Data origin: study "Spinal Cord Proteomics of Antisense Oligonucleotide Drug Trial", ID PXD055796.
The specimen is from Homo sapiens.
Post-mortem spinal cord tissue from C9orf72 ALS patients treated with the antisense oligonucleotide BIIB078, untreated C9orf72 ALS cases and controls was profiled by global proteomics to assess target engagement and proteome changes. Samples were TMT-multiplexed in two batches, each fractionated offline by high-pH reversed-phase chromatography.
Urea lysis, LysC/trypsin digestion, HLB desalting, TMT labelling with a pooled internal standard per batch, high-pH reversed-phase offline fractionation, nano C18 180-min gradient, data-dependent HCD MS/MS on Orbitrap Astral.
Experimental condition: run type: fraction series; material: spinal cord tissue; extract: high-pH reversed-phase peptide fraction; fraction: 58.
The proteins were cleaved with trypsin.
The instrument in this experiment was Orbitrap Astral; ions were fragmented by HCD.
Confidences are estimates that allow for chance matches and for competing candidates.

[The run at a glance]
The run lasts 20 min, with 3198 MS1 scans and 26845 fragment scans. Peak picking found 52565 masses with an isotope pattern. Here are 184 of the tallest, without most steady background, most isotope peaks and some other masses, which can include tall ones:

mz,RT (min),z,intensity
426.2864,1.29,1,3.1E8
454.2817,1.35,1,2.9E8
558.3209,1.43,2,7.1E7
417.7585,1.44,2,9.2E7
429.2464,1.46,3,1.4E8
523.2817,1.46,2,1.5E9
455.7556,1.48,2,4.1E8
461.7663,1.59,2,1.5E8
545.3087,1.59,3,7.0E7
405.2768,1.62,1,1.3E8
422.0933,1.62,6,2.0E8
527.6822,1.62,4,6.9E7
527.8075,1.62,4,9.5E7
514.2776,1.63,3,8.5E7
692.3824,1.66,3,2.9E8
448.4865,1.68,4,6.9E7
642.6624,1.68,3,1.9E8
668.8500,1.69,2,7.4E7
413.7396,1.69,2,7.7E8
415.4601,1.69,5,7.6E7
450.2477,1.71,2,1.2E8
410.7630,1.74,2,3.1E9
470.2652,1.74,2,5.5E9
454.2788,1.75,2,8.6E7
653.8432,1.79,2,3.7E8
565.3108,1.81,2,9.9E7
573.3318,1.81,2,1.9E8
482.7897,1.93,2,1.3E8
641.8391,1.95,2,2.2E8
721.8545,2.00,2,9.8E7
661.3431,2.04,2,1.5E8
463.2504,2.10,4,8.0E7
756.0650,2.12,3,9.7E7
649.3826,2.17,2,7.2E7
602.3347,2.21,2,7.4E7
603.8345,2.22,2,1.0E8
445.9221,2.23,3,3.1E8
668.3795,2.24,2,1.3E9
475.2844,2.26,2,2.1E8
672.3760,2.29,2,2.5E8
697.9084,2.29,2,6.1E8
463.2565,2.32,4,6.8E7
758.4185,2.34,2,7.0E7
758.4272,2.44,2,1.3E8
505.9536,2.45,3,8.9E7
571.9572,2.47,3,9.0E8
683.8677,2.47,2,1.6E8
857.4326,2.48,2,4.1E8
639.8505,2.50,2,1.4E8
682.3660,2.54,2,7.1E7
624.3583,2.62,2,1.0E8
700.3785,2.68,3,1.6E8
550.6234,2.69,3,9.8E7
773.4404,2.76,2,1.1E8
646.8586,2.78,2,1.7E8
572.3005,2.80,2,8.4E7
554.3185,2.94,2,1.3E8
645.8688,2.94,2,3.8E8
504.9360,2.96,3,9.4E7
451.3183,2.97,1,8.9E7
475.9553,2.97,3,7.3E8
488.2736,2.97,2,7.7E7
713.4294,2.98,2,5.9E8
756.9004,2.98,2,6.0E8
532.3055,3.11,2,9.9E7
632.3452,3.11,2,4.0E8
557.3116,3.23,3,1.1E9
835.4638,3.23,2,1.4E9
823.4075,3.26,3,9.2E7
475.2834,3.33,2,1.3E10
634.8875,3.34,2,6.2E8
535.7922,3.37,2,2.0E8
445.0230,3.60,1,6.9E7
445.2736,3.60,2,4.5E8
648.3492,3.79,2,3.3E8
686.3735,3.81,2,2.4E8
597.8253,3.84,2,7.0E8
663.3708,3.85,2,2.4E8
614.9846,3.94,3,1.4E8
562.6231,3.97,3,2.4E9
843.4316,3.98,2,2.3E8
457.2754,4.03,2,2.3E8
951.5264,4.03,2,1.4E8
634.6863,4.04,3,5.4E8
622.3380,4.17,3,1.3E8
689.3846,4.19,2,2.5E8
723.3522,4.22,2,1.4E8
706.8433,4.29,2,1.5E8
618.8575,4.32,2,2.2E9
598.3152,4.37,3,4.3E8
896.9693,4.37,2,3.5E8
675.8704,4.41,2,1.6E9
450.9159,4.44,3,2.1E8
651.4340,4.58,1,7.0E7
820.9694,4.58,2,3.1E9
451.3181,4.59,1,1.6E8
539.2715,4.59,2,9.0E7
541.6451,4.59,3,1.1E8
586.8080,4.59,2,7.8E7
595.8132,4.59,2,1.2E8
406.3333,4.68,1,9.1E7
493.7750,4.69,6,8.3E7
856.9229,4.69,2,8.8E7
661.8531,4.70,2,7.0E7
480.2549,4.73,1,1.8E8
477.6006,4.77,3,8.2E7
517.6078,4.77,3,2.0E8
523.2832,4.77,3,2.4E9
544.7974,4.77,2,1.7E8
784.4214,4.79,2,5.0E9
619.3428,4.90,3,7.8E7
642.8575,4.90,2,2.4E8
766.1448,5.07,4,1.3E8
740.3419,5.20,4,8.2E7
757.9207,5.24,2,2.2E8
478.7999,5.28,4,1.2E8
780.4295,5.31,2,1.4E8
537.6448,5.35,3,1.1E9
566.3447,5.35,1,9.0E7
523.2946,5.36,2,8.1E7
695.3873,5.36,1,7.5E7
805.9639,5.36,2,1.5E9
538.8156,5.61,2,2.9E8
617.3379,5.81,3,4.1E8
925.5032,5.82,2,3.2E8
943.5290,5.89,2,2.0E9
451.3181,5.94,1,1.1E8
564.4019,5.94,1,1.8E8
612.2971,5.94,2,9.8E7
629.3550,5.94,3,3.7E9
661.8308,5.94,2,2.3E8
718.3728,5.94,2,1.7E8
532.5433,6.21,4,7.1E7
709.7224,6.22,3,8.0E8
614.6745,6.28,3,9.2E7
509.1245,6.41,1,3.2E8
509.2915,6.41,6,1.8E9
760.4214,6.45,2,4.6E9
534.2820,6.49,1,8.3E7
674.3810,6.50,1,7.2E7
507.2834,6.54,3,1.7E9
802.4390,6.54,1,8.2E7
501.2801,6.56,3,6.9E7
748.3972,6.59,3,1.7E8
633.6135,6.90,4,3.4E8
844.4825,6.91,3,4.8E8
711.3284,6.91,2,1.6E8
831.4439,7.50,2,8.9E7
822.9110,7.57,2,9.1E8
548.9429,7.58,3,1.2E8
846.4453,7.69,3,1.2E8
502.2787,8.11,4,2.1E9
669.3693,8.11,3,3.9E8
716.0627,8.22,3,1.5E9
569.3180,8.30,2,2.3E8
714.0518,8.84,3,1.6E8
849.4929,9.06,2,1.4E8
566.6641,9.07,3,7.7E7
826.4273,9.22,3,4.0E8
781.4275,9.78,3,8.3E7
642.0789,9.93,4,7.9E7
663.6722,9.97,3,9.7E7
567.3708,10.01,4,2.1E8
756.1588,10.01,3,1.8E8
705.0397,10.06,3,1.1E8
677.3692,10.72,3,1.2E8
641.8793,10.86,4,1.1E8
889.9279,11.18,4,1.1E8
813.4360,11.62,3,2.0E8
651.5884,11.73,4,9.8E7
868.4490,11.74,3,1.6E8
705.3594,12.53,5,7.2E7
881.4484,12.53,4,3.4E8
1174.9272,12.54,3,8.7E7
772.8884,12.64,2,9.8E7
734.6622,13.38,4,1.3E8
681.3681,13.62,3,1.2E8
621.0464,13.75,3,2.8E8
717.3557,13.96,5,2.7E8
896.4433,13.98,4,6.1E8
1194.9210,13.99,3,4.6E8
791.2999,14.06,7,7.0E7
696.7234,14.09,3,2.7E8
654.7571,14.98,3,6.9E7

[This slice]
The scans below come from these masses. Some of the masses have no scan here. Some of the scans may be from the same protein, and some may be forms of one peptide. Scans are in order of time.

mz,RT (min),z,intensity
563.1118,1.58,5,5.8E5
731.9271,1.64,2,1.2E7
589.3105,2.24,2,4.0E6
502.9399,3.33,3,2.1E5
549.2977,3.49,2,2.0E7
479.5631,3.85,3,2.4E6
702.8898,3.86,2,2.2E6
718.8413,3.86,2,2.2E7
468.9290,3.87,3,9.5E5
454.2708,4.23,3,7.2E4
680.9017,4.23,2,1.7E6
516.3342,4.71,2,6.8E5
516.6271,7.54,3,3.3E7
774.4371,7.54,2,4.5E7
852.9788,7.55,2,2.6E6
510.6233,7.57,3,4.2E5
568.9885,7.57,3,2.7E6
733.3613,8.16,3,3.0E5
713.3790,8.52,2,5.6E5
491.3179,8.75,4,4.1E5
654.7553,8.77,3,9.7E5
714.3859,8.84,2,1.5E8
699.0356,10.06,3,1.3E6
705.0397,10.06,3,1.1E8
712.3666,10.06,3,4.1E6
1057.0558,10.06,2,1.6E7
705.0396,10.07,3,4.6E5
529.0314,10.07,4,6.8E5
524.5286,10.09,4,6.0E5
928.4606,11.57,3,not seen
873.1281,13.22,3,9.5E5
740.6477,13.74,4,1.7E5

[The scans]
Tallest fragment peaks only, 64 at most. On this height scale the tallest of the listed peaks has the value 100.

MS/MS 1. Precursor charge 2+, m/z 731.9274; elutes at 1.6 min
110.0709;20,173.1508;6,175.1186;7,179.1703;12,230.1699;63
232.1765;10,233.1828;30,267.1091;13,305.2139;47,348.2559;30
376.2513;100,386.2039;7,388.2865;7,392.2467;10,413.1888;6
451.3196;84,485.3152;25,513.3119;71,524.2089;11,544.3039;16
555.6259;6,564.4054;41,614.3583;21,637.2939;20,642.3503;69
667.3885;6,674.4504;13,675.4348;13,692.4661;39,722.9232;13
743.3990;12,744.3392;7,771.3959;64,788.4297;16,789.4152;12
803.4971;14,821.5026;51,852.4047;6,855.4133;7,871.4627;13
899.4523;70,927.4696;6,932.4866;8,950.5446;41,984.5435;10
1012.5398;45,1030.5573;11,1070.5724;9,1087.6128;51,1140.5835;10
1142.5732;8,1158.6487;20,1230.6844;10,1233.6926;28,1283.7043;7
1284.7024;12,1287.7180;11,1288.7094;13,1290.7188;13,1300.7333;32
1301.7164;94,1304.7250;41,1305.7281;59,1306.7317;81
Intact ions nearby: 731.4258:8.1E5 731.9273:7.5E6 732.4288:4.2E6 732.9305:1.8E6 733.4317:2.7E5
Putative IDs:
1. [+304.2071]-AHEEQLK[+304.2071] - almost certain
Protein: Plectin (PLEC, Q15149)
Interpreted peaks:
mz,ion
110.0709,imm(H)
267.1091,int HE
305.2139,cleaved tag
348.2559,a1
376.2513,b1
386.2039,b4^2
451.3196,y1
485.3152,a2
513.3119,b2
524.2089,int HEEQ
544.3039,y6^2
564.4054,y2
614.3583,a3
642.3503,b3
674.4504,y3-18
675.4348,y3-17
692.4661,y3
722.9232,precursor-18^2
743.3990,a4
771.3959,b4
803.4971,y4-18
821.5026,y4
871.4627,a5
899.4523,b5
950.5446,y5
984.5435,a6
1012.5398,b6
1070.5724,y6-17
1087.6128,y6

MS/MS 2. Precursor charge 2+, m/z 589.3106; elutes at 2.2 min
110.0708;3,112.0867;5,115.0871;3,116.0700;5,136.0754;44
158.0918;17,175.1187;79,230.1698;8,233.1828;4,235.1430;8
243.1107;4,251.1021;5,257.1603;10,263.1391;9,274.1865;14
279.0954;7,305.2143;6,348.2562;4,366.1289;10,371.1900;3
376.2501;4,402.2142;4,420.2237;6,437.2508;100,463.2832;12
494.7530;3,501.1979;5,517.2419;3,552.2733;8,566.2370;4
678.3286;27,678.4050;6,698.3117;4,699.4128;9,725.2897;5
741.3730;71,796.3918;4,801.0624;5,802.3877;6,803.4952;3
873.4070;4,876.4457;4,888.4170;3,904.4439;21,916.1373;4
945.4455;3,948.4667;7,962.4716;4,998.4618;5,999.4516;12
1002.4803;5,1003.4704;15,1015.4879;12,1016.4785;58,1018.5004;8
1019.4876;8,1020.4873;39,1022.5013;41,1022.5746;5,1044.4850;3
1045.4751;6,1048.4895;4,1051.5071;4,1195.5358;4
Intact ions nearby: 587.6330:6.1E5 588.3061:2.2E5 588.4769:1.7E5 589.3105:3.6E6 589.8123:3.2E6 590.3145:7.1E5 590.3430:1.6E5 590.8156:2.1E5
Putative IDs:
1. [+304.2071]-ASYDYVR - almost certain
Protein: Plectin (PLEC, Q15149)
Interpreted peaks:
mz,ion
112.0867,imm(R-17)
136.0754,imm(Y)
158.0918,y1-17
175.1187,y1
235.1430,int YV-28
251.1021,int SY
257.1603,y2-17
263.1391,int YV
274.1865,y2
279.0954,int YD
305.2143,cleaved tag
348.2562,a1
366.1289,int SYD
376.2501,b1
420.2237,y3-17
437.2508,y3
463.2832,b2
552.2733,y4
698.3117,y5-17
741.3730,b4
876.4457,a5
904.4439,b5

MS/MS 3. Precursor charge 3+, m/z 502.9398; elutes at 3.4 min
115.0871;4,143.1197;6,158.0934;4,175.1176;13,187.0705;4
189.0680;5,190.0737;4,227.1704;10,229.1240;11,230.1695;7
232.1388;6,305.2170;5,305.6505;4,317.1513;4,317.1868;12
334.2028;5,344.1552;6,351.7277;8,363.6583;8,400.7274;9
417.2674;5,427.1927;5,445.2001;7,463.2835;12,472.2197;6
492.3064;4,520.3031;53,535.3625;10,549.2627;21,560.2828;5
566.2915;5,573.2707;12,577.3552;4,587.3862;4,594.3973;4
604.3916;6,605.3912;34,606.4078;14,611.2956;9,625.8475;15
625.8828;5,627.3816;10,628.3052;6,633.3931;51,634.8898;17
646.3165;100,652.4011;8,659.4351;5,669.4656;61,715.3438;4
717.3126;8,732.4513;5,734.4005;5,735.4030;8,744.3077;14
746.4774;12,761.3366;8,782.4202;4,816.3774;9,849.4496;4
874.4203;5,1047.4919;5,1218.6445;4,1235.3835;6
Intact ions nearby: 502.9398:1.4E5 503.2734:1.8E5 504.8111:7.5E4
Putative IDs:
1. [+304.2071]-TGGIIDPSTGER - almost certain
Protein: Plectin (PLEC, Q15149)
Interpreted peaks:
mz,ion
158.0934,y1-17
175.1176,y1
187.0705,int GE
305.2170,cleaved tag
344.1552,y3-17
445.2001,y4-17
463.2835,b2
492.3064,a3
520.3031,b3
549.2627,y5
605.3912,a4
628.3052,y6-18
633.3931,b4
646.3165,y6
744.3077,y7-17
746.4774,b5
761.3366,y7
874.4203,y8

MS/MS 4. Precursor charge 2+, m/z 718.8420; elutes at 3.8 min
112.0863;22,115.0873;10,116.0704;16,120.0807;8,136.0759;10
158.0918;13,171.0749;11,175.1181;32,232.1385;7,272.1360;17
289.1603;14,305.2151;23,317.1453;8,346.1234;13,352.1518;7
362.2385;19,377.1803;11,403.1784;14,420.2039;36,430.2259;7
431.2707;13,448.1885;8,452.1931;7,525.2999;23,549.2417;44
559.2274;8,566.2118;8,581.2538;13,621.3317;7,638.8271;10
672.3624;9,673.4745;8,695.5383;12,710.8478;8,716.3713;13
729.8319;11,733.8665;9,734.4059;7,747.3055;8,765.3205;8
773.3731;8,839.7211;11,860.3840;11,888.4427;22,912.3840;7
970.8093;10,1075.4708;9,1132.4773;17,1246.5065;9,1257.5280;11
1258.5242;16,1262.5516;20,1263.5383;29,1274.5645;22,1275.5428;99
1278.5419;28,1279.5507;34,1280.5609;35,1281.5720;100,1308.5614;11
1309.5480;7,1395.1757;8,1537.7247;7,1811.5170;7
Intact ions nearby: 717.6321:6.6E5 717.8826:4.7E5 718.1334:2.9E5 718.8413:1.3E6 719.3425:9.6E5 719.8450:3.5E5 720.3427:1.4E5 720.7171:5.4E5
Putative IDs:
1. [+304.2071]-GYFSEEMNR - almost certain
Protein: Plectin (PLEC, Q15149)
Interpreted peaks:
mz,ion
112.0863,imm(R-17)
120.0807,imm(F)
136.0759,imm(Y)
158.0918,y1-17
175.1181,y1
272.1360,y2-17
289.1603,y2
305.2151,cleaved tag
346.1234,int SEE
362.2385,b1
403.1784,y3-17
420.2039,y3
448.1885,y7-17^2
525.2999,b2
549.2417,y4
672.3624,b3
747.3055,y6-18
765.3205,y6
888.4427,b5
912.3840,y7
1075.4708,y8
1262.5516,b8

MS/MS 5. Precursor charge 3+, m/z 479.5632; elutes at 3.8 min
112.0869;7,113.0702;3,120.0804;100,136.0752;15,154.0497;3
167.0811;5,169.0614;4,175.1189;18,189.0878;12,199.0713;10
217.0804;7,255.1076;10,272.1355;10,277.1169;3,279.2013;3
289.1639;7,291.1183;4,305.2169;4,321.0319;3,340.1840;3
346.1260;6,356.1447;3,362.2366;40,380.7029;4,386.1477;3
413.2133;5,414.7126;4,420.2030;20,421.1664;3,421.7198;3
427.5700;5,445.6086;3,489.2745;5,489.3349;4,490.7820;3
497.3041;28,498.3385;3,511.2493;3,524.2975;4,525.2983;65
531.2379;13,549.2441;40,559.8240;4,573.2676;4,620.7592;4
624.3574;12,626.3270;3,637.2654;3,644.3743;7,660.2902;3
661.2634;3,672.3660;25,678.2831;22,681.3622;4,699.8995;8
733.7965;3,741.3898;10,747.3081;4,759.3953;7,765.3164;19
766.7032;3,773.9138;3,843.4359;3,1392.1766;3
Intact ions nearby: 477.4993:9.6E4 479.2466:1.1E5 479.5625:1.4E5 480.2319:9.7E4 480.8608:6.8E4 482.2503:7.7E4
The same neutral mass as scan 4, in a different charge state and at about the same time. The peaks in common include scan 4's b1, b2, b3, y1, y2, y3, y4 and y6.
Putative IDs:
1. [+304.2071]-GYFSEEMNR - almost certain
Protein: Plectin (PLEC, Q15149)
Interpreted peaks:
mz,ion
112.0869,imm(R-17)
120.0804,imm(F)
136.0752,imm(Y)
175.1189,y1
189.0878,int SE-28
199.0713,int SE-18
217.0804,int SE
272.1355,y2-17
289.1639,y2
346.1260,int SEE
362.2366,b1
420.2030,y3
497.3041,a2
525.2983,b2
531.2379,y4-18
549.2441,y4
644.3743,a3
661.2634,y5-17
672.3660,b3
678.2831,y5
741.3898,b4-18
747.3081,y6-18
759.3953,b4
765.3164,y6

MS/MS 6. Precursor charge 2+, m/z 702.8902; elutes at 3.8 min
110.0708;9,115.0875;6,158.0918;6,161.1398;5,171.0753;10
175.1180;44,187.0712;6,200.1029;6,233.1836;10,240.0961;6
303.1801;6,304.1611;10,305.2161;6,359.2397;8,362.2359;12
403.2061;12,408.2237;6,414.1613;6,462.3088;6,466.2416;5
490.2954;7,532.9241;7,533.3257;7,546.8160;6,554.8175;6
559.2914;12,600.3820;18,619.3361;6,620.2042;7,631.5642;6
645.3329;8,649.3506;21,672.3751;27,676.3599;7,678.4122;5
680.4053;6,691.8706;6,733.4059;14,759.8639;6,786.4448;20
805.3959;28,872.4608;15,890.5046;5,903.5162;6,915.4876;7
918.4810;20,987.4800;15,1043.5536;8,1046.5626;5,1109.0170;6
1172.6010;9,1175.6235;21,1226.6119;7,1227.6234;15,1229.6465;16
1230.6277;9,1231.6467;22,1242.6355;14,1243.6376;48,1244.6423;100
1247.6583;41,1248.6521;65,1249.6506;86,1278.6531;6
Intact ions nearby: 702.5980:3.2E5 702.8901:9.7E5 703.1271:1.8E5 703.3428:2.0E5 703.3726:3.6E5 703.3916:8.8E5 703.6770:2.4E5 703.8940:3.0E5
Putative IDs:
1. [+304.2071]-GGAEGELQALR - almost certain
Protein: Plectin (PLEC, Q15149)
Interpreted peaks:
mz,ion
158.0918,y1-17
175.1180,y1
305.2161,cleaved tag
359.2397,y3
362.2359,b1
462.3088,a3
490.2954,b3
600.3820,y5
619.3361,b4
676.3599,b5
786.4448,y7
805.3959,b6
915.4876,y8
918.4810,b7
1043.5536,y10
1046.5626,b8

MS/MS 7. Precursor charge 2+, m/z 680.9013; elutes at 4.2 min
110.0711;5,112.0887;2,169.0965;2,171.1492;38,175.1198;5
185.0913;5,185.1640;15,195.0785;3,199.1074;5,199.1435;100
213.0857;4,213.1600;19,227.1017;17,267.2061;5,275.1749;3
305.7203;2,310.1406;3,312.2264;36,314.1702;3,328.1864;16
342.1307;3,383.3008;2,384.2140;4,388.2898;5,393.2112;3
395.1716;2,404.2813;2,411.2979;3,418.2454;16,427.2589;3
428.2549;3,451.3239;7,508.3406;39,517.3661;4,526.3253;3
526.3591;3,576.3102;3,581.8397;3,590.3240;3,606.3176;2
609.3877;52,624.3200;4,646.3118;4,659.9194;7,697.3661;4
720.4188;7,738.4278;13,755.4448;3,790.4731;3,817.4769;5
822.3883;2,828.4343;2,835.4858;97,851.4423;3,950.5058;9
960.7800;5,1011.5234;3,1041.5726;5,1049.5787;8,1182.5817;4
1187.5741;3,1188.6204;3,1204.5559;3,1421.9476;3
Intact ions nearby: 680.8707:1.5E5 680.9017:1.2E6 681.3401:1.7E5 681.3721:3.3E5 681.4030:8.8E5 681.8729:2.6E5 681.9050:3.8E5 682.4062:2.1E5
Putative IDs:
1. VVIVDPETGK[+304.2071] - almost certain
Protein: Plectin (PLEC, Q15149)
Interpreted peaks:
mz,ion
171.1492,a2
185.0913,int DP-28
185.1640,int VI-28
199.1074,int PE-28
199.1435,b2
213.0857,int DP
213.1600,int VI
227.1017,int PE
312.2264,b3
328.1864,int IVD
342.1307,int DPE
383.3008,a4
411.2979,b4
418.2454,y5^2
451.3239,y1
508.3406,y2
526.3253,b5
581.8397,y8^2
609.3877,y3
720.4188,y4-18
738.4278,y4
817.4769,y5-18
835.4858,y5
950.5058,y6
1049.5787,y7

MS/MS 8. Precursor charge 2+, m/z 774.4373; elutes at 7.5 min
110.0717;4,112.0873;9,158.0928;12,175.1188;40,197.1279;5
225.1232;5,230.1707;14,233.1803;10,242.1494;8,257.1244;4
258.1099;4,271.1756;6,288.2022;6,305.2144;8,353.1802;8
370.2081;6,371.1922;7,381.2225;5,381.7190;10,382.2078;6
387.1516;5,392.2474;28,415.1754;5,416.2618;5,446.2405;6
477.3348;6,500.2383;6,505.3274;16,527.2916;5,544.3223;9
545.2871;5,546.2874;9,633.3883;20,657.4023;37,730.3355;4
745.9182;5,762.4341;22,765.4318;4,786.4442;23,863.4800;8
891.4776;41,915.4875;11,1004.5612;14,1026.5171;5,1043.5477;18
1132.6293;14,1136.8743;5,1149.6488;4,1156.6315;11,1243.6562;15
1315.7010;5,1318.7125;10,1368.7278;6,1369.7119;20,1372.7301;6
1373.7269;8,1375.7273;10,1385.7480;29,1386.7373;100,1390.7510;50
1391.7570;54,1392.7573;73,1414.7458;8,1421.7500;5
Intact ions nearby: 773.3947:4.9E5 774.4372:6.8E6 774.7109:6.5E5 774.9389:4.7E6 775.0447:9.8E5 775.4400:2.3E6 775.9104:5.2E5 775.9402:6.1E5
Putative IDs:
1. [+304.2071]-SIQEELQQLR - almost certain
Protein: Plectin (PLEC, Q15149)
Interpreted peaks:
mz,ion
112.0873,imm(R-17)
158.0928,y1-17
175.1188,y1
271.1756,y2-17
288.2022,y2
305.2144,cleaved tag
353.1802,int IQE-18
370.2081,int LQQ
371.1922,int IQE
387.1516,int QEE
392.2474,b1
416.2618,y3
477.3348,a2
500.2383,int IQEE
505.3274,b2
527.2916,y4-17
544.3223,y4
633.3883,b3
657.4023,y5
762.4341,b4
765.4318,precursor-18^2
786.4442,y6
863.4800,a5
891.4776,b5
915.4875,y7
1004.5612,b6
1026.5171,y8-17
1043.5477,y8
1132.6293,b7
1156.6315,y9
1243.6562,b8-17

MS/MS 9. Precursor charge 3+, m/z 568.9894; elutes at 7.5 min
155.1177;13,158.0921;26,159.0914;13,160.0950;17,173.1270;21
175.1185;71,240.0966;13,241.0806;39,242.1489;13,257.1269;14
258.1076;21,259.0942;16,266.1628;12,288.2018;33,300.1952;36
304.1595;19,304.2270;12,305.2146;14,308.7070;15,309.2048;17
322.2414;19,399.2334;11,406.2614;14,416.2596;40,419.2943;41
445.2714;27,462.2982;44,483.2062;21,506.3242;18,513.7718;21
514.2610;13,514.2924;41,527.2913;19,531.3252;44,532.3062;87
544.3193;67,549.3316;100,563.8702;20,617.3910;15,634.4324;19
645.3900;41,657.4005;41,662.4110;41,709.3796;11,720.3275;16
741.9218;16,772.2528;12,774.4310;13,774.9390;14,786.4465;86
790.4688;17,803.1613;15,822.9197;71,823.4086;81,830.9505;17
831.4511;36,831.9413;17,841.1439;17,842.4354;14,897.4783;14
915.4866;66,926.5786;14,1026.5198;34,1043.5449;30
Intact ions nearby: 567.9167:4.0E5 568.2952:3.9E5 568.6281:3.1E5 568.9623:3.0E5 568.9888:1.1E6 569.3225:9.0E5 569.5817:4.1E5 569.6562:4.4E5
Relative to scan 8, this peptide measures about 157.09 Da heavier. Shared peaks include scan 8's y1, y2, y3, y4, y5, y6, y7 and y8. Moved by the same mass: that scan's b1 to 549.3316 (b2 here), b2 to 662.4110 (b3 here), b3 to 790.4688 (b4 here).
Putative IDs:
1. [+304.2071]-R[+0.9840]SIQEELQQLR - highly likely
Protein: Plectin (PLEC, Q15149)
Interpreted peaks:
mz,ion
158.0921,y1-17
175.1185,y1
240.0966,int QE-18
241.0806,int EE-18
242.1489,int IQ
258.1076,int QE
259.0942,int EE
266.1628,b2-18^2
288.2018,y2
305.2146,cleaved tag
399.2334,y3-17
416.2596,y3
462.2982,b1
527.2913,y4-17
531.3252,b2-18
532.3062,b2-17
544.3193,y4
549.3316,b2
645.3900,b3-17
657.4005,y5
662.4110,b3
709.3796,b9^2
786.4465,y6
790.4688,b4
897.4783,y7-18
915.4866,y7
1026.5198,y8-17
1043.5449,y8

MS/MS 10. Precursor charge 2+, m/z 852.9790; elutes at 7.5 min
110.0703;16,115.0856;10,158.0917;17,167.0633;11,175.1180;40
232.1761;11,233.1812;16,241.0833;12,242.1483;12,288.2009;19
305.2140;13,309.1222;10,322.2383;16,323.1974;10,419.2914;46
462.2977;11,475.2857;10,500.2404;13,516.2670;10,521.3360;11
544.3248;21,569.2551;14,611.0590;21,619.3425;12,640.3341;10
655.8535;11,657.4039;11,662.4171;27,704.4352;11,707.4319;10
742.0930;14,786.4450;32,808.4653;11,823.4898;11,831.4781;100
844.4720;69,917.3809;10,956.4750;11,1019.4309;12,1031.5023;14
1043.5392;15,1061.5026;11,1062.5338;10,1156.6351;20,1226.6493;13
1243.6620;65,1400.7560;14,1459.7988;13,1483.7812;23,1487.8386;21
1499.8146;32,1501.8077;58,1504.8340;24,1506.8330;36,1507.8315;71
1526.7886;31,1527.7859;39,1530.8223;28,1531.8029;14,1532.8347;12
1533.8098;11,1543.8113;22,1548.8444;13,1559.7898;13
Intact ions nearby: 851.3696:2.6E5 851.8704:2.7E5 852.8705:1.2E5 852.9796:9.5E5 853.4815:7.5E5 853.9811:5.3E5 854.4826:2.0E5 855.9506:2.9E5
Same neutral mass as scan 9, in a different charge state and at about the same time. Recurring here: scan 9's b1, b3, y1, y2, y4, y5, y6 and y8.
Putative IDs:
1. [+304.2071]-R[+0.9840]SIQEELQQLR - highly likely
Protein: Plectin (PLEC, Q15149)
Interpreted peaks:
mz,ion
158.0917,y1-17
175.1180,y1
288.2009,y2
305.2140,cleaved tag
462.2977,b1
516.2670,b6-17^2
521.3360,a2
544.3248,y4
657.4039,y5
662.4171,b3
786.4450,y6
844.4720,precursor-17^2
1043.5392,y8
1156.6351,y9
1226.6493,y10-17
1243.6620,y10
1400.7560,b9-17
1530.8223,b10

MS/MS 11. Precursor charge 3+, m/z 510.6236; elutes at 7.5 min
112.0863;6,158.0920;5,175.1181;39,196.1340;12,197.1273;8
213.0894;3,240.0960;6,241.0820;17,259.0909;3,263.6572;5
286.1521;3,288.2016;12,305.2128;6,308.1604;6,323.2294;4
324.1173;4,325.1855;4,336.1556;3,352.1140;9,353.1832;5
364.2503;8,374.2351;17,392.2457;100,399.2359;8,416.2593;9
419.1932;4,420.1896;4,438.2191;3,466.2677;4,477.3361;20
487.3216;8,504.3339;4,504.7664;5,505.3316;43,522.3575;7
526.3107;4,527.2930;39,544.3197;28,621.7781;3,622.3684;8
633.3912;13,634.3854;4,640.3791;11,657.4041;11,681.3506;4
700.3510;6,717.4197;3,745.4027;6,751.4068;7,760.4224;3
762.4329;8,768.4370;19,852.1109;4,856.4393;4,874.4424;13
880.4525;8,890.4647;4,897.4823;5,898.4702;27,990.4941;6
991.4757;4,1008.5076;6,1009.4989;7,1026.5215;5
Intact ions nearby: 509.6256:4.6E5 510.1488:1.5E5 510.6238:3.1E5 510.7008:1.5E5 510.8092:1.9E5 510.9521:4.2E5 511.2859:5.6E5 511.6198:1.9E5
Relative to scan 8, this peptide measures about 18.01 Da lighter. Shared peaks include scan 8's b2, b3, b4, y1, y2, y3, y4 and y5. Moved by the same mass: scan 8's y6 to 768.4370, y7 to 897.4823.
Putative IDs:
1. [+304.2071]-SIQEE[-18.0106]LQQLR - highly likely
Protein: Plectin (PLEC, Q15149)
Interpreted peaks:
mz,ion
112.0863,imm(R-17)
158.0920,y1-17
175.1181,y1
241.0820,int EE[-18.0106]
288.2016,y2
305.2128,cleaved tag
353.1832,int E[-18.0106]LQ
364.2503,a1
392.2457,b1
399.2359,y3-17
416.2593,y3
477.3361,a2
487.3216,b2-18
504.7664,y8-17^2
505.3316,b2
526.3107,y4-18
527.2930,y4-17
544.3197,y4
633.3912,b3
640.3791,y5-17
657.4041,y5
745.4027,b4-17
751.4068,y6-17
762.4329,b4
768.4370,y6
856.4393,b5-17
880.4525,y7-17
897.4823,y7
1008.5076,y8-17

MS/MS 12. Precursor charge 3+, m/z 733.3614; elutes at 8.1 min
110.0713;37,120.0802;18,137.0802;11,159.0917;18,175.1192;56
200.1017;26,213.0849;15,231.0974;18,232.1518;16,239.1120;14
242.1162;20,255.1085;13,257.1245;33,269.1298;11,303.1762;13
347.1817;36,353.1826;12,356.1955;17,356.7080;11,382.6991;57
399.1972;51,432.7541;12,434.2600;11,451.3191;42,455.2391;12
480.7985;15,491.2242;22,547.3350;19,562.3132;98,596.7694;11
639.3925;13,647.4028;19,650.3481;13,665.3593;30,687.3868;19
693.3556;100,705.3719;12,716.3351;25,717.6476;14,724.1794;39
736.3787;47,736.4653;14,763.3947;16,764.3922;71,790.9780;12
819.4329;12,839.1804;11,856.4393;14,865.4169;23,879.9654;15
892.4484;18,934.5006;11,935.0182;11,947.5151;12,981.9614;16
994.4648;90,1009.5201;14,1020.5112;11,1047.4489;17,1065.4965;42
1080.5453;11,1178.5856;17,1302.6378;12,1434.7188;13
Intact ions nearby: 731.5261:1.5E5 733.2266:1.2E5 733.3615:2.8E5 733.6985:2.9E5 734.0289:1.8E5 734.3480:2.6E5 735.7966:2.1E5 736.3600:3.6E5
Putative IDs:
1. [+304.2071]-EQMAQQLAEETQGFQR - almost certain
Protein: Plectin (PLEC, Q15149)
Interpreted peaks:
mz,ion
120.0802,imm(F)
175.1192,y1
200.1017,int AQ
213.0849,int ET-18
231.0974,int ET
257.1245,int QQ
303.1762,y2
434.2600,b1
562.3132,b2
665.3593,a3
693.3556,b3
736.3787,y6
764.3922,b4
865.4169,y7
892.4484,b5
994.4648,y8
1020.5112,b6
1065.4965,y9
1178.5856,y10
1434.7188,y12

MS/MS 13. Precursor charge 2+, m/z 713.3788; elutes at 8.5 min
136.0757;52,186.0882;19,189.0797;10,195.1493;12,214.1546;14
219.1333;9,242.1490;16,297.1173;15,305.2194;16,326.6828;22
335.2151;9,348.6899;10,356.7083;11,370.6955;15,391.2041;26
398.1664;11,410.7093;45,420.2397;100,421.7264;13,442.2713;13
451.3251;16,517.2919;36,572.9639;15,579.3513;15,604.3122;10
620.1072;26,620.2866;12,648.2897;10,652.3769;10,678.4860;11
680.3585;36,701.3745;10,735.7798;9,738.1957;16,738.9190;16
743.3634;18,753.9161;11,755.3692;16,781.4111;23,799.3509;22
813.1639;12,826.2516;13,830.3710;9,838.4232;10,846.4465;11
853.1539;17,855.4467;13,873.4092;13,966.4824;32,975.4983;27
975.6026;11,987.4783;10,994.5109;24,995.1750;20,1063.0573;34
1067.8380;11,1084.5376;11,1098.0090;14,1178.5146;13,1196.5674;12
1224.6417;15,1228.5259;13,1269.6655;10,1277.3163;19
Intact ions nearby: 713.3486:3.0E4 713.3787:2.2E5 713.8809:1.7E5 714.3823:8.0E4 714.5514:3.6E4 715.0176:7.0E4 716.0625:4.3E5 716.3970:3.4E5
Putative IDs:
1. [+304.2071]-DPYTGQQISL - almost certain
Protein: Plectin (PLEC, Q15149) (or a close relative)
Interpreted peaks:
mz,ion
136.0757,imm(Y)
219.1333,y2
420.2397,b1
517.2919,b2
680.3585,b3
838.4232,b5
966.4824,b6

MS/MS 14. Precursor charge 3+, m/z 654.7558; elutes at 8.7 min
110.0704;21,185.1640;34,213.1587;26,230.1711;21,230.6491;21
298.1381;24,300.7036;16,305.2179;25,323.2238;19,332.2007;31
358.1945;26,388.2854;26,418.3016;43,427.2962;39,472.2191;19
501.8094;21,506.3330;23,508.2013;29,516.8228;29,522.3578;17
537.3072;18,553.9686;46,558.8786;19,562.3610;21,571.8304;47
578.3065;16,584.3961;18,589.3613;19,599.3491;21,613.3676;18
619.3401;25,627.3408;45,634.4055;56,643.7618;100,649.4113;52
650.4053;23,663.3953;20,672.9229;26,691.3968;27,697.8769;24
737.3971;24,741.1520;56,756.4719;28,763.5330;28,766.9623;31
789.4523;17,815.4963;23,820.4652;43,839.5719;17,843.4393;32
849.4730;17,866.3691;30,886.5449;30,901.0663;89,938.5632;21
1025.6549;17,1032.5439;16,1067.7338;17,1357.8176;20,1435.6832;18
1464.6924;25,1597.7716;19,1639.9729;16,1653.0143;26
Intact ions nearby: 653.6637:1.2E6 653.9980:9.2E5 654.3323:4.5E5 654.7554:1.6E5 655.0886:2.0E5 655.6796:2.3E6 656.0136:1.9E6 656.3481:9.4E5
Putative IDs:
1. [+304.2071]-LSIYNALK[+304.2071]K[+304.2071] - highly likely
Protein: Plectin (PLEC, Q15149)
Interpreted peaks:
mz,ion
418.3016,b1
672.9229,y6^2
756.4719,b8^2
1067.7338,y4

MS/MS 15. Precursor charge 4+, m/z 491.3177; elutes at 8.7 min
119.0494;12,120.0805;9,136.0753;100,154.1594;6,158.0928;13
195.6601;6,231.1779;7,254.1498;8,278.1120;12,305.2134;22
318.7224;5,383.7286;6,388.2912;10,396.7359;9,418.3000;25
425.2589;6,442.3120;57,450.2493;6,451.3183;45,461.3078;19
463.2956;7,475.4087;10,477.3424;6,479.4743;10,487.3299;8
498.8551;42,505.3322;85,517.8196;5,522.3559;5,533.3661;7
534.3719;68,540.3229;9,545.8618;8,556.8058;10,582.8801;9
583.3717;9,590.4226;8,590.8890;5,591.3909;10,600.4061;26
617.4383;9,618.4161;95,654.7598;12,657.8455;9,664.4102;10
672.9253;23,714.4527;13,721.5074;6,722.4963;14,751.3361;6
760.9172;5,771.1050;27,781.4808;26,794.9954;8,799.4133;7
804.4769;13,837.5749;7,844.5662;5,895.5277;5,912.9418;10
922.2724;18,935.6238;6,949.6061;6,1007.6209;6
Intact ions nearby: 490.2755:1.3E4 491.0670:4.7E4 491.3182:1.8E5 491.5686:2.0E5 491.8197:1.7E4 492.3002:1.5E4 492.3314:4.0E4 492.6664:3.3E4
Putative IDs:
1. [+304.2071]-LSIYNALK[+304.2071]K[+304.2071] - almost certain
Protein: Plectin (PLEC, Q15149)
Interpreted peaks:
mz,ion
136.0753,imm(Y)
278.1120,int YN
305.2134,cleaved tag
418.3000,b1
442.3120,y2^2
451.3183,y1
477.3424,a2
498.8551,y3^2
505.3322,b2
534.3719,y4^2
582.8801,y5-17^2
590.4226,a3
591.3909,y5^2
600.4061,b3-18
618.4161,b3
654.7598,precursor^3
664.4102,y6-17^2
672.9253,y6^2
781.4808,b4
895.5277,b5

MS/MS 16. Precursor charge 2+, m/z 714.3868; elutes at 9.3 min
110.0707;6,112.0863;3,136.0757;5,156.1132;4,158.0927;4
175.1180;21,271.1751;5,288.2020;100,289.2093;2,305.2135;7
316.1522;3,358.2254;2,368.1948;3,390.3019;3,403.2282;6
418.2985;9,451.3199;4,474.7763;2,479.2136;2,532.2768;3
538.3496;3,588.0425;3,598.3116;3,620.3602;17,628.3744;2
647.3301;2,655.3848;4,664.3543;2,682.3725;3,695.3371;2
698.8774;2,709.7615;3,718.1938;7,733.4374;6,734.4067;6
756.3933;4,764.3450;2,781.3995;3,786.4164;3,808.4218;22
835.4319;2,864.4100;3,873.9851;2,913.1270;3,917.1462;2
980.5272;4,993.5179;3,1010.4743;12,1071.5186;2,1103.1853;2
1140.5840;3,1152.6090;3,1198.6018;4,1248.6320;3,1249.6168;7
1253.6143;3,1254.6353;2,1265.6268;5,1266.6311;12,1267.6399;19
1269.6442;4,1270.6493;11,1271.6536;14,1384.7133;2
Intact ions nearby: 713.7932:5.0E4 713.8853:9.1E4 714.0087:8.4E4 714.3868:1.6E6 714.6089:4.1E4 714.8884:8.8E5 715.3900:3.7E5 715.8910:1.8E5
Putative IDs:
1. [+304.2071]-ISDLYEDLR - almost certain
Protein: Plectin (PLEC, Q15149)
Interpreted peaks:
mz,ion
112.0863,imm(R-17)
136.0757,imm(Y)
158.0927,y1-17
175.1180,y1
271.1751,y2-17
288.2020,y2
305.2135,cleaved tag
316.1522,int SDL
390.3019,a1
403.2282,y3
418.2985,b1
479.2136,int SDLY
532.2768,y4
620.3602,b3
695.3371,y5
733.4374,b4
808.4218,y6
1010.4743,y8
1140.5840,b7

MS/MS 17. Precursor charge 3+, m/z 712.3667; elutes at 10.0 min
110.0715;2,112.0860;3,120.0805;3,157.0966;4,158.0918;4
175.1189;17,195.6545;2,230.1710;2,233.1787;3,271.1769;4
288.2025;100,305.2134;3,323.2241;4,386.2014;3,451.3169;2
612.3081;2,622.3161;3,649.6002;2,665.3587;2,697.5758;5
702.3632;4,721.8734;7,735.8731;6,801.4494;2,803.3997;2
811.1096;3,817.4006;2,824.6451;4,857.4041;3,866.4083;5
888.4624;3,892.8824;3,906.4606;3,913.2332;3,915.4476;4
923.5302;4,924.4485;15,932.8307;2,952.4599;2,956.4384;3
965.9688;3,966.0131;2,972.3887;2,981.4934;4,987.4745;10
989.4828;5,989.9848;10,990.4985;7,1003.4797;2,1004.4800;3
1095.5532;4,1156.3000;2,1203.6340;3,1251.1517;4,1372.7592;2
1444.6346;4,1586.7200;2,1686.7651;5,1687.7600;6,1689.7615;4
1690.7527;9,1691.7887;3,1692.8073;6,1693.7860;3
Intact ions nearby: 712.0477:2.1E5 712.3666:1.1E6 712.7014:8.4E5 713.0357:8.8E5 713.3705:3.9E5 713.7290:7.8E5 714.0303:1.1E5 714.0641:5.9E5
Putative IDs:
1. [+304.2071]-VQSGSESVIQEYVDLR and a sodium ion in place of a proton (+21.982 Da), position not fixed by the fragments - about even
Protein: Plectin (PLEC, Q15149), if the peptide is right
Interpreted peaks:
mz,ion
112.0860,imm(R-17)
158.0918,y1-17
175.1189,y1
271.1769,y2-17
288.2025,y2
305.2134,cleaved tag
386.2014,y3-17
622.3161,y10^2
665.3587,y5
857.4041,y15-18^2
866.4083,y15^2
1586.7200,y14-17

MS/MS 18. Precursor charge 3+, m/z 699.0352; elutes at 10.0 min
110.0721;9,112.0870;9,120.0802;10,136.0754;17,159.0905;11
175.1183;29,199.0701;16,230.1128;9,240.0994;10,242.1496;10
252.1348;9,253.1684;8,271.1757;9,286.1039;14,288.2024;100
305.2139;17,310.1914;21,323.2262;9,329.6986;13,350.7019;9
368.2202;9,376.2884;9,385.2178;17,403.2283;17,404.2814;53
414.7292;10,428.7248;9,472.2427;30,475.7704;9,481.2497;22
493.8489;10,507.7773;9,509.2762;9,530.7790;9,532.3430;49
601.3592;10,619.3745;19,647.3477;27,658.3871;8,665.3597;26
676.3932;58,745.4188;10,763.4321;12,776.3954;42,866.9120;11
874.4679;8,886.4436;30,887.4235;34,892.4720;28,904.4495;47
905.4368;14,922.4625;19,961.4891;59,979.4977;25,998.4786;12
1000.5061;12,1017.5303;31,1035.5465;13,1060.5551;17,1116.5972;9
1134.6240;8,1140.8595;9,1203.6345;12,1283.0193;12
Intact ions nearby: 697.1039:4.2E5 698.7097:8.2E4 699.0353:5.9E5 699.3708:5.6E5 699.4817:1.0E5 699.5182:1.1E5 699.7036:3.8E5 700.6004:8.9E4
Putative IDs: unassigned

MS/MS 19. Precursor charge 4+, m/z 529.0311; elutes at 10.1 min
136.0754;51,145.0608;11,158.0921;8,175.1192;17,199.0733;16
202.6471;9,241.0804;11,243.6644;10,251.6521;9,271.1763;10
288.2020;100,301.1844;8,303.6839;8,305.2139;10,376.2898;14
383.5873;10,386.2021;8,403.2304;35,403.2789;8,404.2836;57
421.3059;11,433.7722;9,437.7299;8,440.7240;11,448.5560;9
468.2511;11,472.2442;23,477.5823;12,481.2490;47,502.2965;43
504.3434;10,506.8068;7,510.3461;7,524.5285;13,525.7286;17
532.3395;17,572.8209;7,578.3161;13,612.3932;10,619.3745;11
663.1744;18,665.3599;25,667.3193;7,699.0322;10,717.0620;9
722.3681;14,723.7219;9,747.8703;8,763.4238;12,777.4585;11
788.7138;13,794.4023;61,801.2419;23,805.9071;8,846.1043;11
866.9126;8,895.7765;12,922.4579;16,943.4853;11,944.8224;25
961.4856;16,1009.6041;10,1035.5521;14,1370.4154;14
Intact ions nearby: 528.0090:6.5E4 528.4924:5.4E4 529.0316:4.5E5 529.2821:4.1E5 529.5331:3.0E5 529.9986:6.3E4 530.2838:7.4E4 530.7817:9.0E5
Putative IDs:
1. [+304.2071]-VQSGSESVIQEYVDLR - almost certain
Protein: Plectin (PLEC, Q15149)
Interpreted peaks:
mz,ion
136.0754,imm(Y)
145.0608,int SG
158.0921,y1-17
175.1192,y1
251.6521,y4^2
271.1763,y2-17
288.2020,y2
305.2139,cleaved tag
376.2898,a1
386.2021,y3-17
403.2304,y3
404.2836,b1
502.2965,y4
504.3434,a2
524.5285,precursor-18^4
532.3395,b2
619.3745,b3
665.3599,y5
747.8703,y13^2
763.4238,b5
794.4023,y6
922.4579,y7
961.4856,b7-18
1035.5521,y8

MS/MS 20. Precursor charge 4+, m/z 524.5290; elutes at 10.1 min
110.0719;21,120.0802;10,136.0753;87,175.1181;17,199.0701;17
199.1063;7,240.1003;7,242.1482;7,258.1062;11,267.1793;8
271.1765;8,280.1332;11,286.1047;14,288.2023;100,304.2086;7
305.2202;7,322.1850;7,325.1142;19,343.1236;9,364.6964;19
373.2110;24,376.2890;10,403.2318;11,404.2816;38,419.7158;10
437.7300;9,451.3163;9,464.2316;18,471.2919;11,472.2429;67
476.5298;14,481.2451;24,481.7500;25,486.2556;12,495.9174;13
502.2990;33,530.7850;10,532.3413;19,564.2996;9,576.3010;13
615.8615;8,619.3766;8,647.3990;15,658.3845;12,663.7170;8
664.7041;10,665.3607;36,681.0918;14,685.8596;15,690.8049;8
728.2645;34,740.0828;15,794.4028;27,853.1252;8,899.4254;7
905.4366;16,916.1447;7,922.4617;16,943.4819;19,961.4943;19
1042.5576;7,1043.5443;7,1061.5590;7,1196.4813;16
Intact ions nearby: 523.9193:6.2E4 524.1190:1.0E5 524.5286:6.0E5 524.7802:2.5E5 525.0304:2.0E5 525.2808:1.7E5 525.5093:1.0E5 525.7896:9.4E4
Against scan 19, this peptide measures about 18.01 Da lighter. Recurring here: scan 19's b3, y1, y2, y3, y4, y5, y6 and y7.
Putative IDs:
1. [+304.2071]-VQSGS[-18.0106]ESVIQEYVDLR - about even
2. [+304.2071]-VQS[-18.0106]GSESVIQEYVDLR - less likely
3. [+304.2071]-VQSGSE[-18.0106]SVIQEYVDLR - less likely
Protein: Plectin (PLEC, Q15149)
Interpreted peaks, assuming the first:
mz,ion
136.0753,imm(Y)
175.1181,y1
199.0701,int S[-18.0106]E
242.1482,int IQ
258.1062,int QE
271.1765,y2-17
286.1047,int S[-18.0106]ES
288.2023,y2
343.1236,int SGS[-18.0106]E
376.2890,a1
403.2318,y3
404.2816,b1
502.2990,y4
532.3413,b2
619.3766,b3
658.3845,b4-18
665.3607,y5
794.4028,y6
905.4366,y7-17
922.4617,y7
943.4819,b7-18
961.4943,b7
1042.5576,b8-18

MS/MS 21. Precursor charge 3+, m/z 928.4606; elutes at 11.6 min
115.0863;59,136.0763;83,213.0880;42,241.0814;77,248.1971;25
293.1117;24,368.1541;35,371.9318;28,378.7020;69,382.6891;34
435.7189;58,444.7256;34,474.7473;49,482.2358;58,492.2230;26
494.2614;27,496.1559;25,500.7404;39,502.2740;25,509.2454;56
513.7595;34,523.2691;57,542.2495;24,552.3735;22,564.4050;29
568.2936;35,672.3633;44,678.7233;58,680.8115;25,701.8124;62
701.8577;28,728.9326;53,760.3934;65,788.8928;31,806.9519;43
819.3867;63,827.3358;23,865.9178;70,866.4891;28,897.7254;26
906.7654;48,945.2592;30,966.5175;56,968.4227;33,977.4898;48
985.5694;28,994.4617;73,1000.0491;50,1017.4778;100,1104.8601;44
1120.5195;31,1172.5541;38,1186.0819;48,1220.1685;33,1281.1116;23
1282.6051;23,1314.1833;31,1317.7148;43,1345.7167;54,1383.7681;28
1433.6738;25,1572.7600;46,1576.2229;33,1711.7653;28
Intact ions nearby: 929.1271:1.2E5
Putative IDs: unidentified

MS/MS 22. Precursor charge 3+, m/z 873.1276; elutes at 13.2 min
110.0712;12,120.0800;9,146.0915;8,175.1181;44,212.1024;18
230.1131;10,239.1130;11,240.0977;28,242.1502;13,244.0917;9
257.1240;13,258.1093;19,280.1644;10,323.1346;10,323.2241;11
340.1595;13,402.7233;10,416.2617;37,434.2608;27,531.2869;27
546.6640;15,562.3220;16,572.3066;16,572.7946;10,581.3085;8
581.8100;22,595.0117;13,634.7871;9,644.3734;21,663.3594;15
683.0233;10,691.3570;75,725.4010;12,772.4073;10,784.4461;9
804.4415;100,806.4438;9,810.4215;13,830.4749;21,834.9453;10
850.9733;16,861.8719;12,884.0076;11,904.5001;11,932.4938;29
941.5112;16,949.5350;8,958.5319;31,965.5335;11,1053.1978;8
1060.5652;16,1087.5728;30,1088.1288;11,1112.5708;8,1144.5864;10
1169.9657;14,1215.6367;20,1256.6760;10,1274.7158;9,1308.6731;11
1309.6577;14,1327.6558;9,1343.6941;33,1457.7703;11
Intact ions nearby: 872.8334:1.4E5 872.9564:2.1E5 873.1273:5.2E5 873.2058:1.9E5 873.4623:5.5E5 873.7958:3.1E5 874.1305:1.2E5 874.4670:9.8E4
Putative IDs:
1. [+304.2071]-EQELQQTLQQEQSVLDQLR - almost certain
Protein: Plectin (PLEC, Q15149)
Interpreted peaks:
mz,ion
175.1181,y1
212.1024,int QT-18
230.1131,int QT
240.0977,int QE-18
242.1502,int LQ
244.0917,int DQ
257.1240,int QQ
258.1093,int QE
416.2617,y3
434.2608,b1
531.2869,y4
562.3220,b2
644.3734,y5
663.3594,a3
691.3570,b3
804.4415,b4
830.4749,y7
834.9453,y14-17^2
932.4938,b5
941.5112,y8-17
958.5319,y8
1060.5652,b6
1087.5728,y9
1144.5864,b7-17
1215.6367,y10
1256.6760,b8-18
1343.6941,y11

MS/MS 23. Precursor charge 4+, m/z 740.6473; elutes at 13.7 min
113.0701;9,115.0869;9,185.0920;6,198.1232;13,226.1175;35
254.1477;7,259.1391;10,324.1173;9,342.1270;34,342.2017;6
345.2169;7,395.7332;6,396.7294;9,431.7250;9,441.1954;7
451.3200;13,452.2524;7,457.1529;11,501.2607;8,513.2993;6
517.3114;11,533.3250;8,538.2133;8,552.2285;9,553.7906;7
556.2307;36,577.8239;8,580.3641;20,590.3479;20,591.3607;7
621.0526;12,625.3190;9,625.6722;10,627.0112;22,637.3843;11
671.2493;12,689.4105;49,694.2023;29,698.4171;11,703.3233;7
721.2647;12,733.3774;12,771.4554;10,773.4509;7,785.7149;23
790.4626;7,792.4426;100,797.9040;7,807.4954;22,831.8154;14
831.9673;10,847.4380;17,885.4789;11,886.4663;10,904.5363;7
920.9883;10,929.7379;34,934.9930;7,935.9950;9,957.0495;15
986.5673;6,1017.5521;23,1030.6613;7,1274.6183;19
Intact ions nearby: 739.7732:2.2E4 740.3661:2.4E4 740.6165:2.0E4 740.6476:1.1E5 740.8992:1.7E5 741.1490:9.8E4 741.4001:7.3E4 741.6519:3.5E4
Putative IDs:
1. [+304.2071]-DLGVTR[+0.9840]LLDPEDVDVPQPDEK[+304.2071] - about even
Protein: Plectin (PLEC, Q15149), if the peptide is right
Interpreted peaks:
mz,ion
324.1173,int DPE-18
342.1270,int DPE
342.2017,int LLD
396.7294,y4^2
441.1954,int PEDV
451.3200,y1
457.1529,int DPED
533.3250,b2
580.3641,y2
590.3479,b3
689.4105,b4
790.4626,b5
792.4426,y4
1017.5521,y6

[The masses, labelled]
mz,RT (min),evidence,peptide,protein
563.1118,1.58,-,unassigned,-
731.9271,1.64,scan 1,[+304.2071]-AHEEQLK[+304.2071],PLEC
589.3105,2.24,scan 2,[+304.2071]-ASYDYVR,PLEC
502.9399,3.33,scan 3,[+304.2071]-TGGIIDPSTGER,PLEC
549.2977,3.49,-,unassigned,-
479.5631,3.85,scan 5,[+304.2071]-GYFSEEMNR,PLEC
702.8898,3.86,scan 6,[+304.2071]-GGAEGELQALR,PLEC
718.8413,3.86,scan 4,[+304.2071]-GYFSEEMNR,PLEC
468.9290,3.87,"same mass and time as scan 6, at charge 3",[+304.2071]-GGAEGELQALR,PLEC
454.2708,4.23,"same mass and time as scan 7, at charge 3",VVIVDPETGK[+304.2071],PLEC
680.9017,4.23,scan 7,VVIVDPETGK[+304.2071],PLEC
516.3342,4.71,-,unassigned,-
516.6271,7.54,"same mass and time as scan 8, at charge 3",[+304.2071]-SIQEELQQLR,PLEC
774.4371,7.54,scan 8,[+304.2071]-SIQEELQQLR,PLEC
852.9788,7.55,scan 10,[+304.2071]-R[+0.9840]SIQEELQQLR,PLEC
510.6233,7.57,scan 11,[+304.2071]-SIQEE[-18.0106]LQQLR,PLEC
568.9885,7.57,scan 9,[+304.2071]-R[+0.9840]SIQEELQQLR,PLEC
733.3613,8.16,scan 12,[+304.2071]-EQMAQQLAEETQGFQR,PLEC
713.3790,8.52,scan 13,[+304.2071]-DPYTGQQISL,PLEC (or a close relative)
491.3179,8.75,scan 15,[+304.2071]-LSIYNALK[+304.2071]K[+304.2071],PLEC
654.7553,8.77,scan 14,[+304.2071]-LSIYNALK[+304.2071]K[+304.2071],PLEC
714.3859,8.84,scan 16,[+304.2071]-ISDLYEDLR,PLEC
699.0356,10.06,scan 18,unassigned,-
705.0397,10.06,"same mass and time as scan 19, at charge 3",[+304.2071]-VQSGSESVIQEYVDLR,PLEC
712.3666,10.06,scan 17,[+304.2071]-VQSGSESVIQEYVDLR with a sodium ion in place of a proton (+21.982 Da); the site is not settled (only a guess),"PLEC, if the peptide is right"
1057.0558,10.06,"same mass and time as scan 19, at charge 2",[+304.2071]-VQSGSESVIQEYVDLR,PLEC
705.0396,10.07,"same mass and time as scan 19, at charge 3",[+304.2071]-VQSGSESVIQEYVDLR,PLEC
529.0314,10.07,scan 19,[+304.2071]-VQSGSESVIQEYVDLR,PLEC
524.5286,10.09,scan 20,[+304.2071]-VQSGS[-18.0106]ESVIQEYVDLR (site uncertain),PLEC
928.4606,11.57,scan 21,unassigned,-
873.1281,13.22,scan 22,[+304.2071]-EQELQQTLQQEQSVLDQLR,PLEC
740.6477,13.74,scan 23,[+304.2071]-DLGVTR[+0.9840]LLDPEDVDVPQPDEK[+304.2071] (only a guess),"PLEC, if the peptide is right"

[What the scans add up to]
- Scans 1, 2, 3, 4, 5, 6, 7, 8, 9, 10, 11, 12, 13, 14, 15, 16, 19, 20 and 22: 14 peptides of Plectin (PLEC, Q15149). These scans cover residues 200-208, 1244-1250, 1442-1457, 1553-1563, 1606-1616, 2199-2217, 2488-2503, 2916-2925, 3175-3183, 3629-3637, 3775-3781, 4278-4287 and 4455-4466 of its 4684 residues. 1 of the peptides could also come from a close relative. Scans 17 and 23 may belong here too.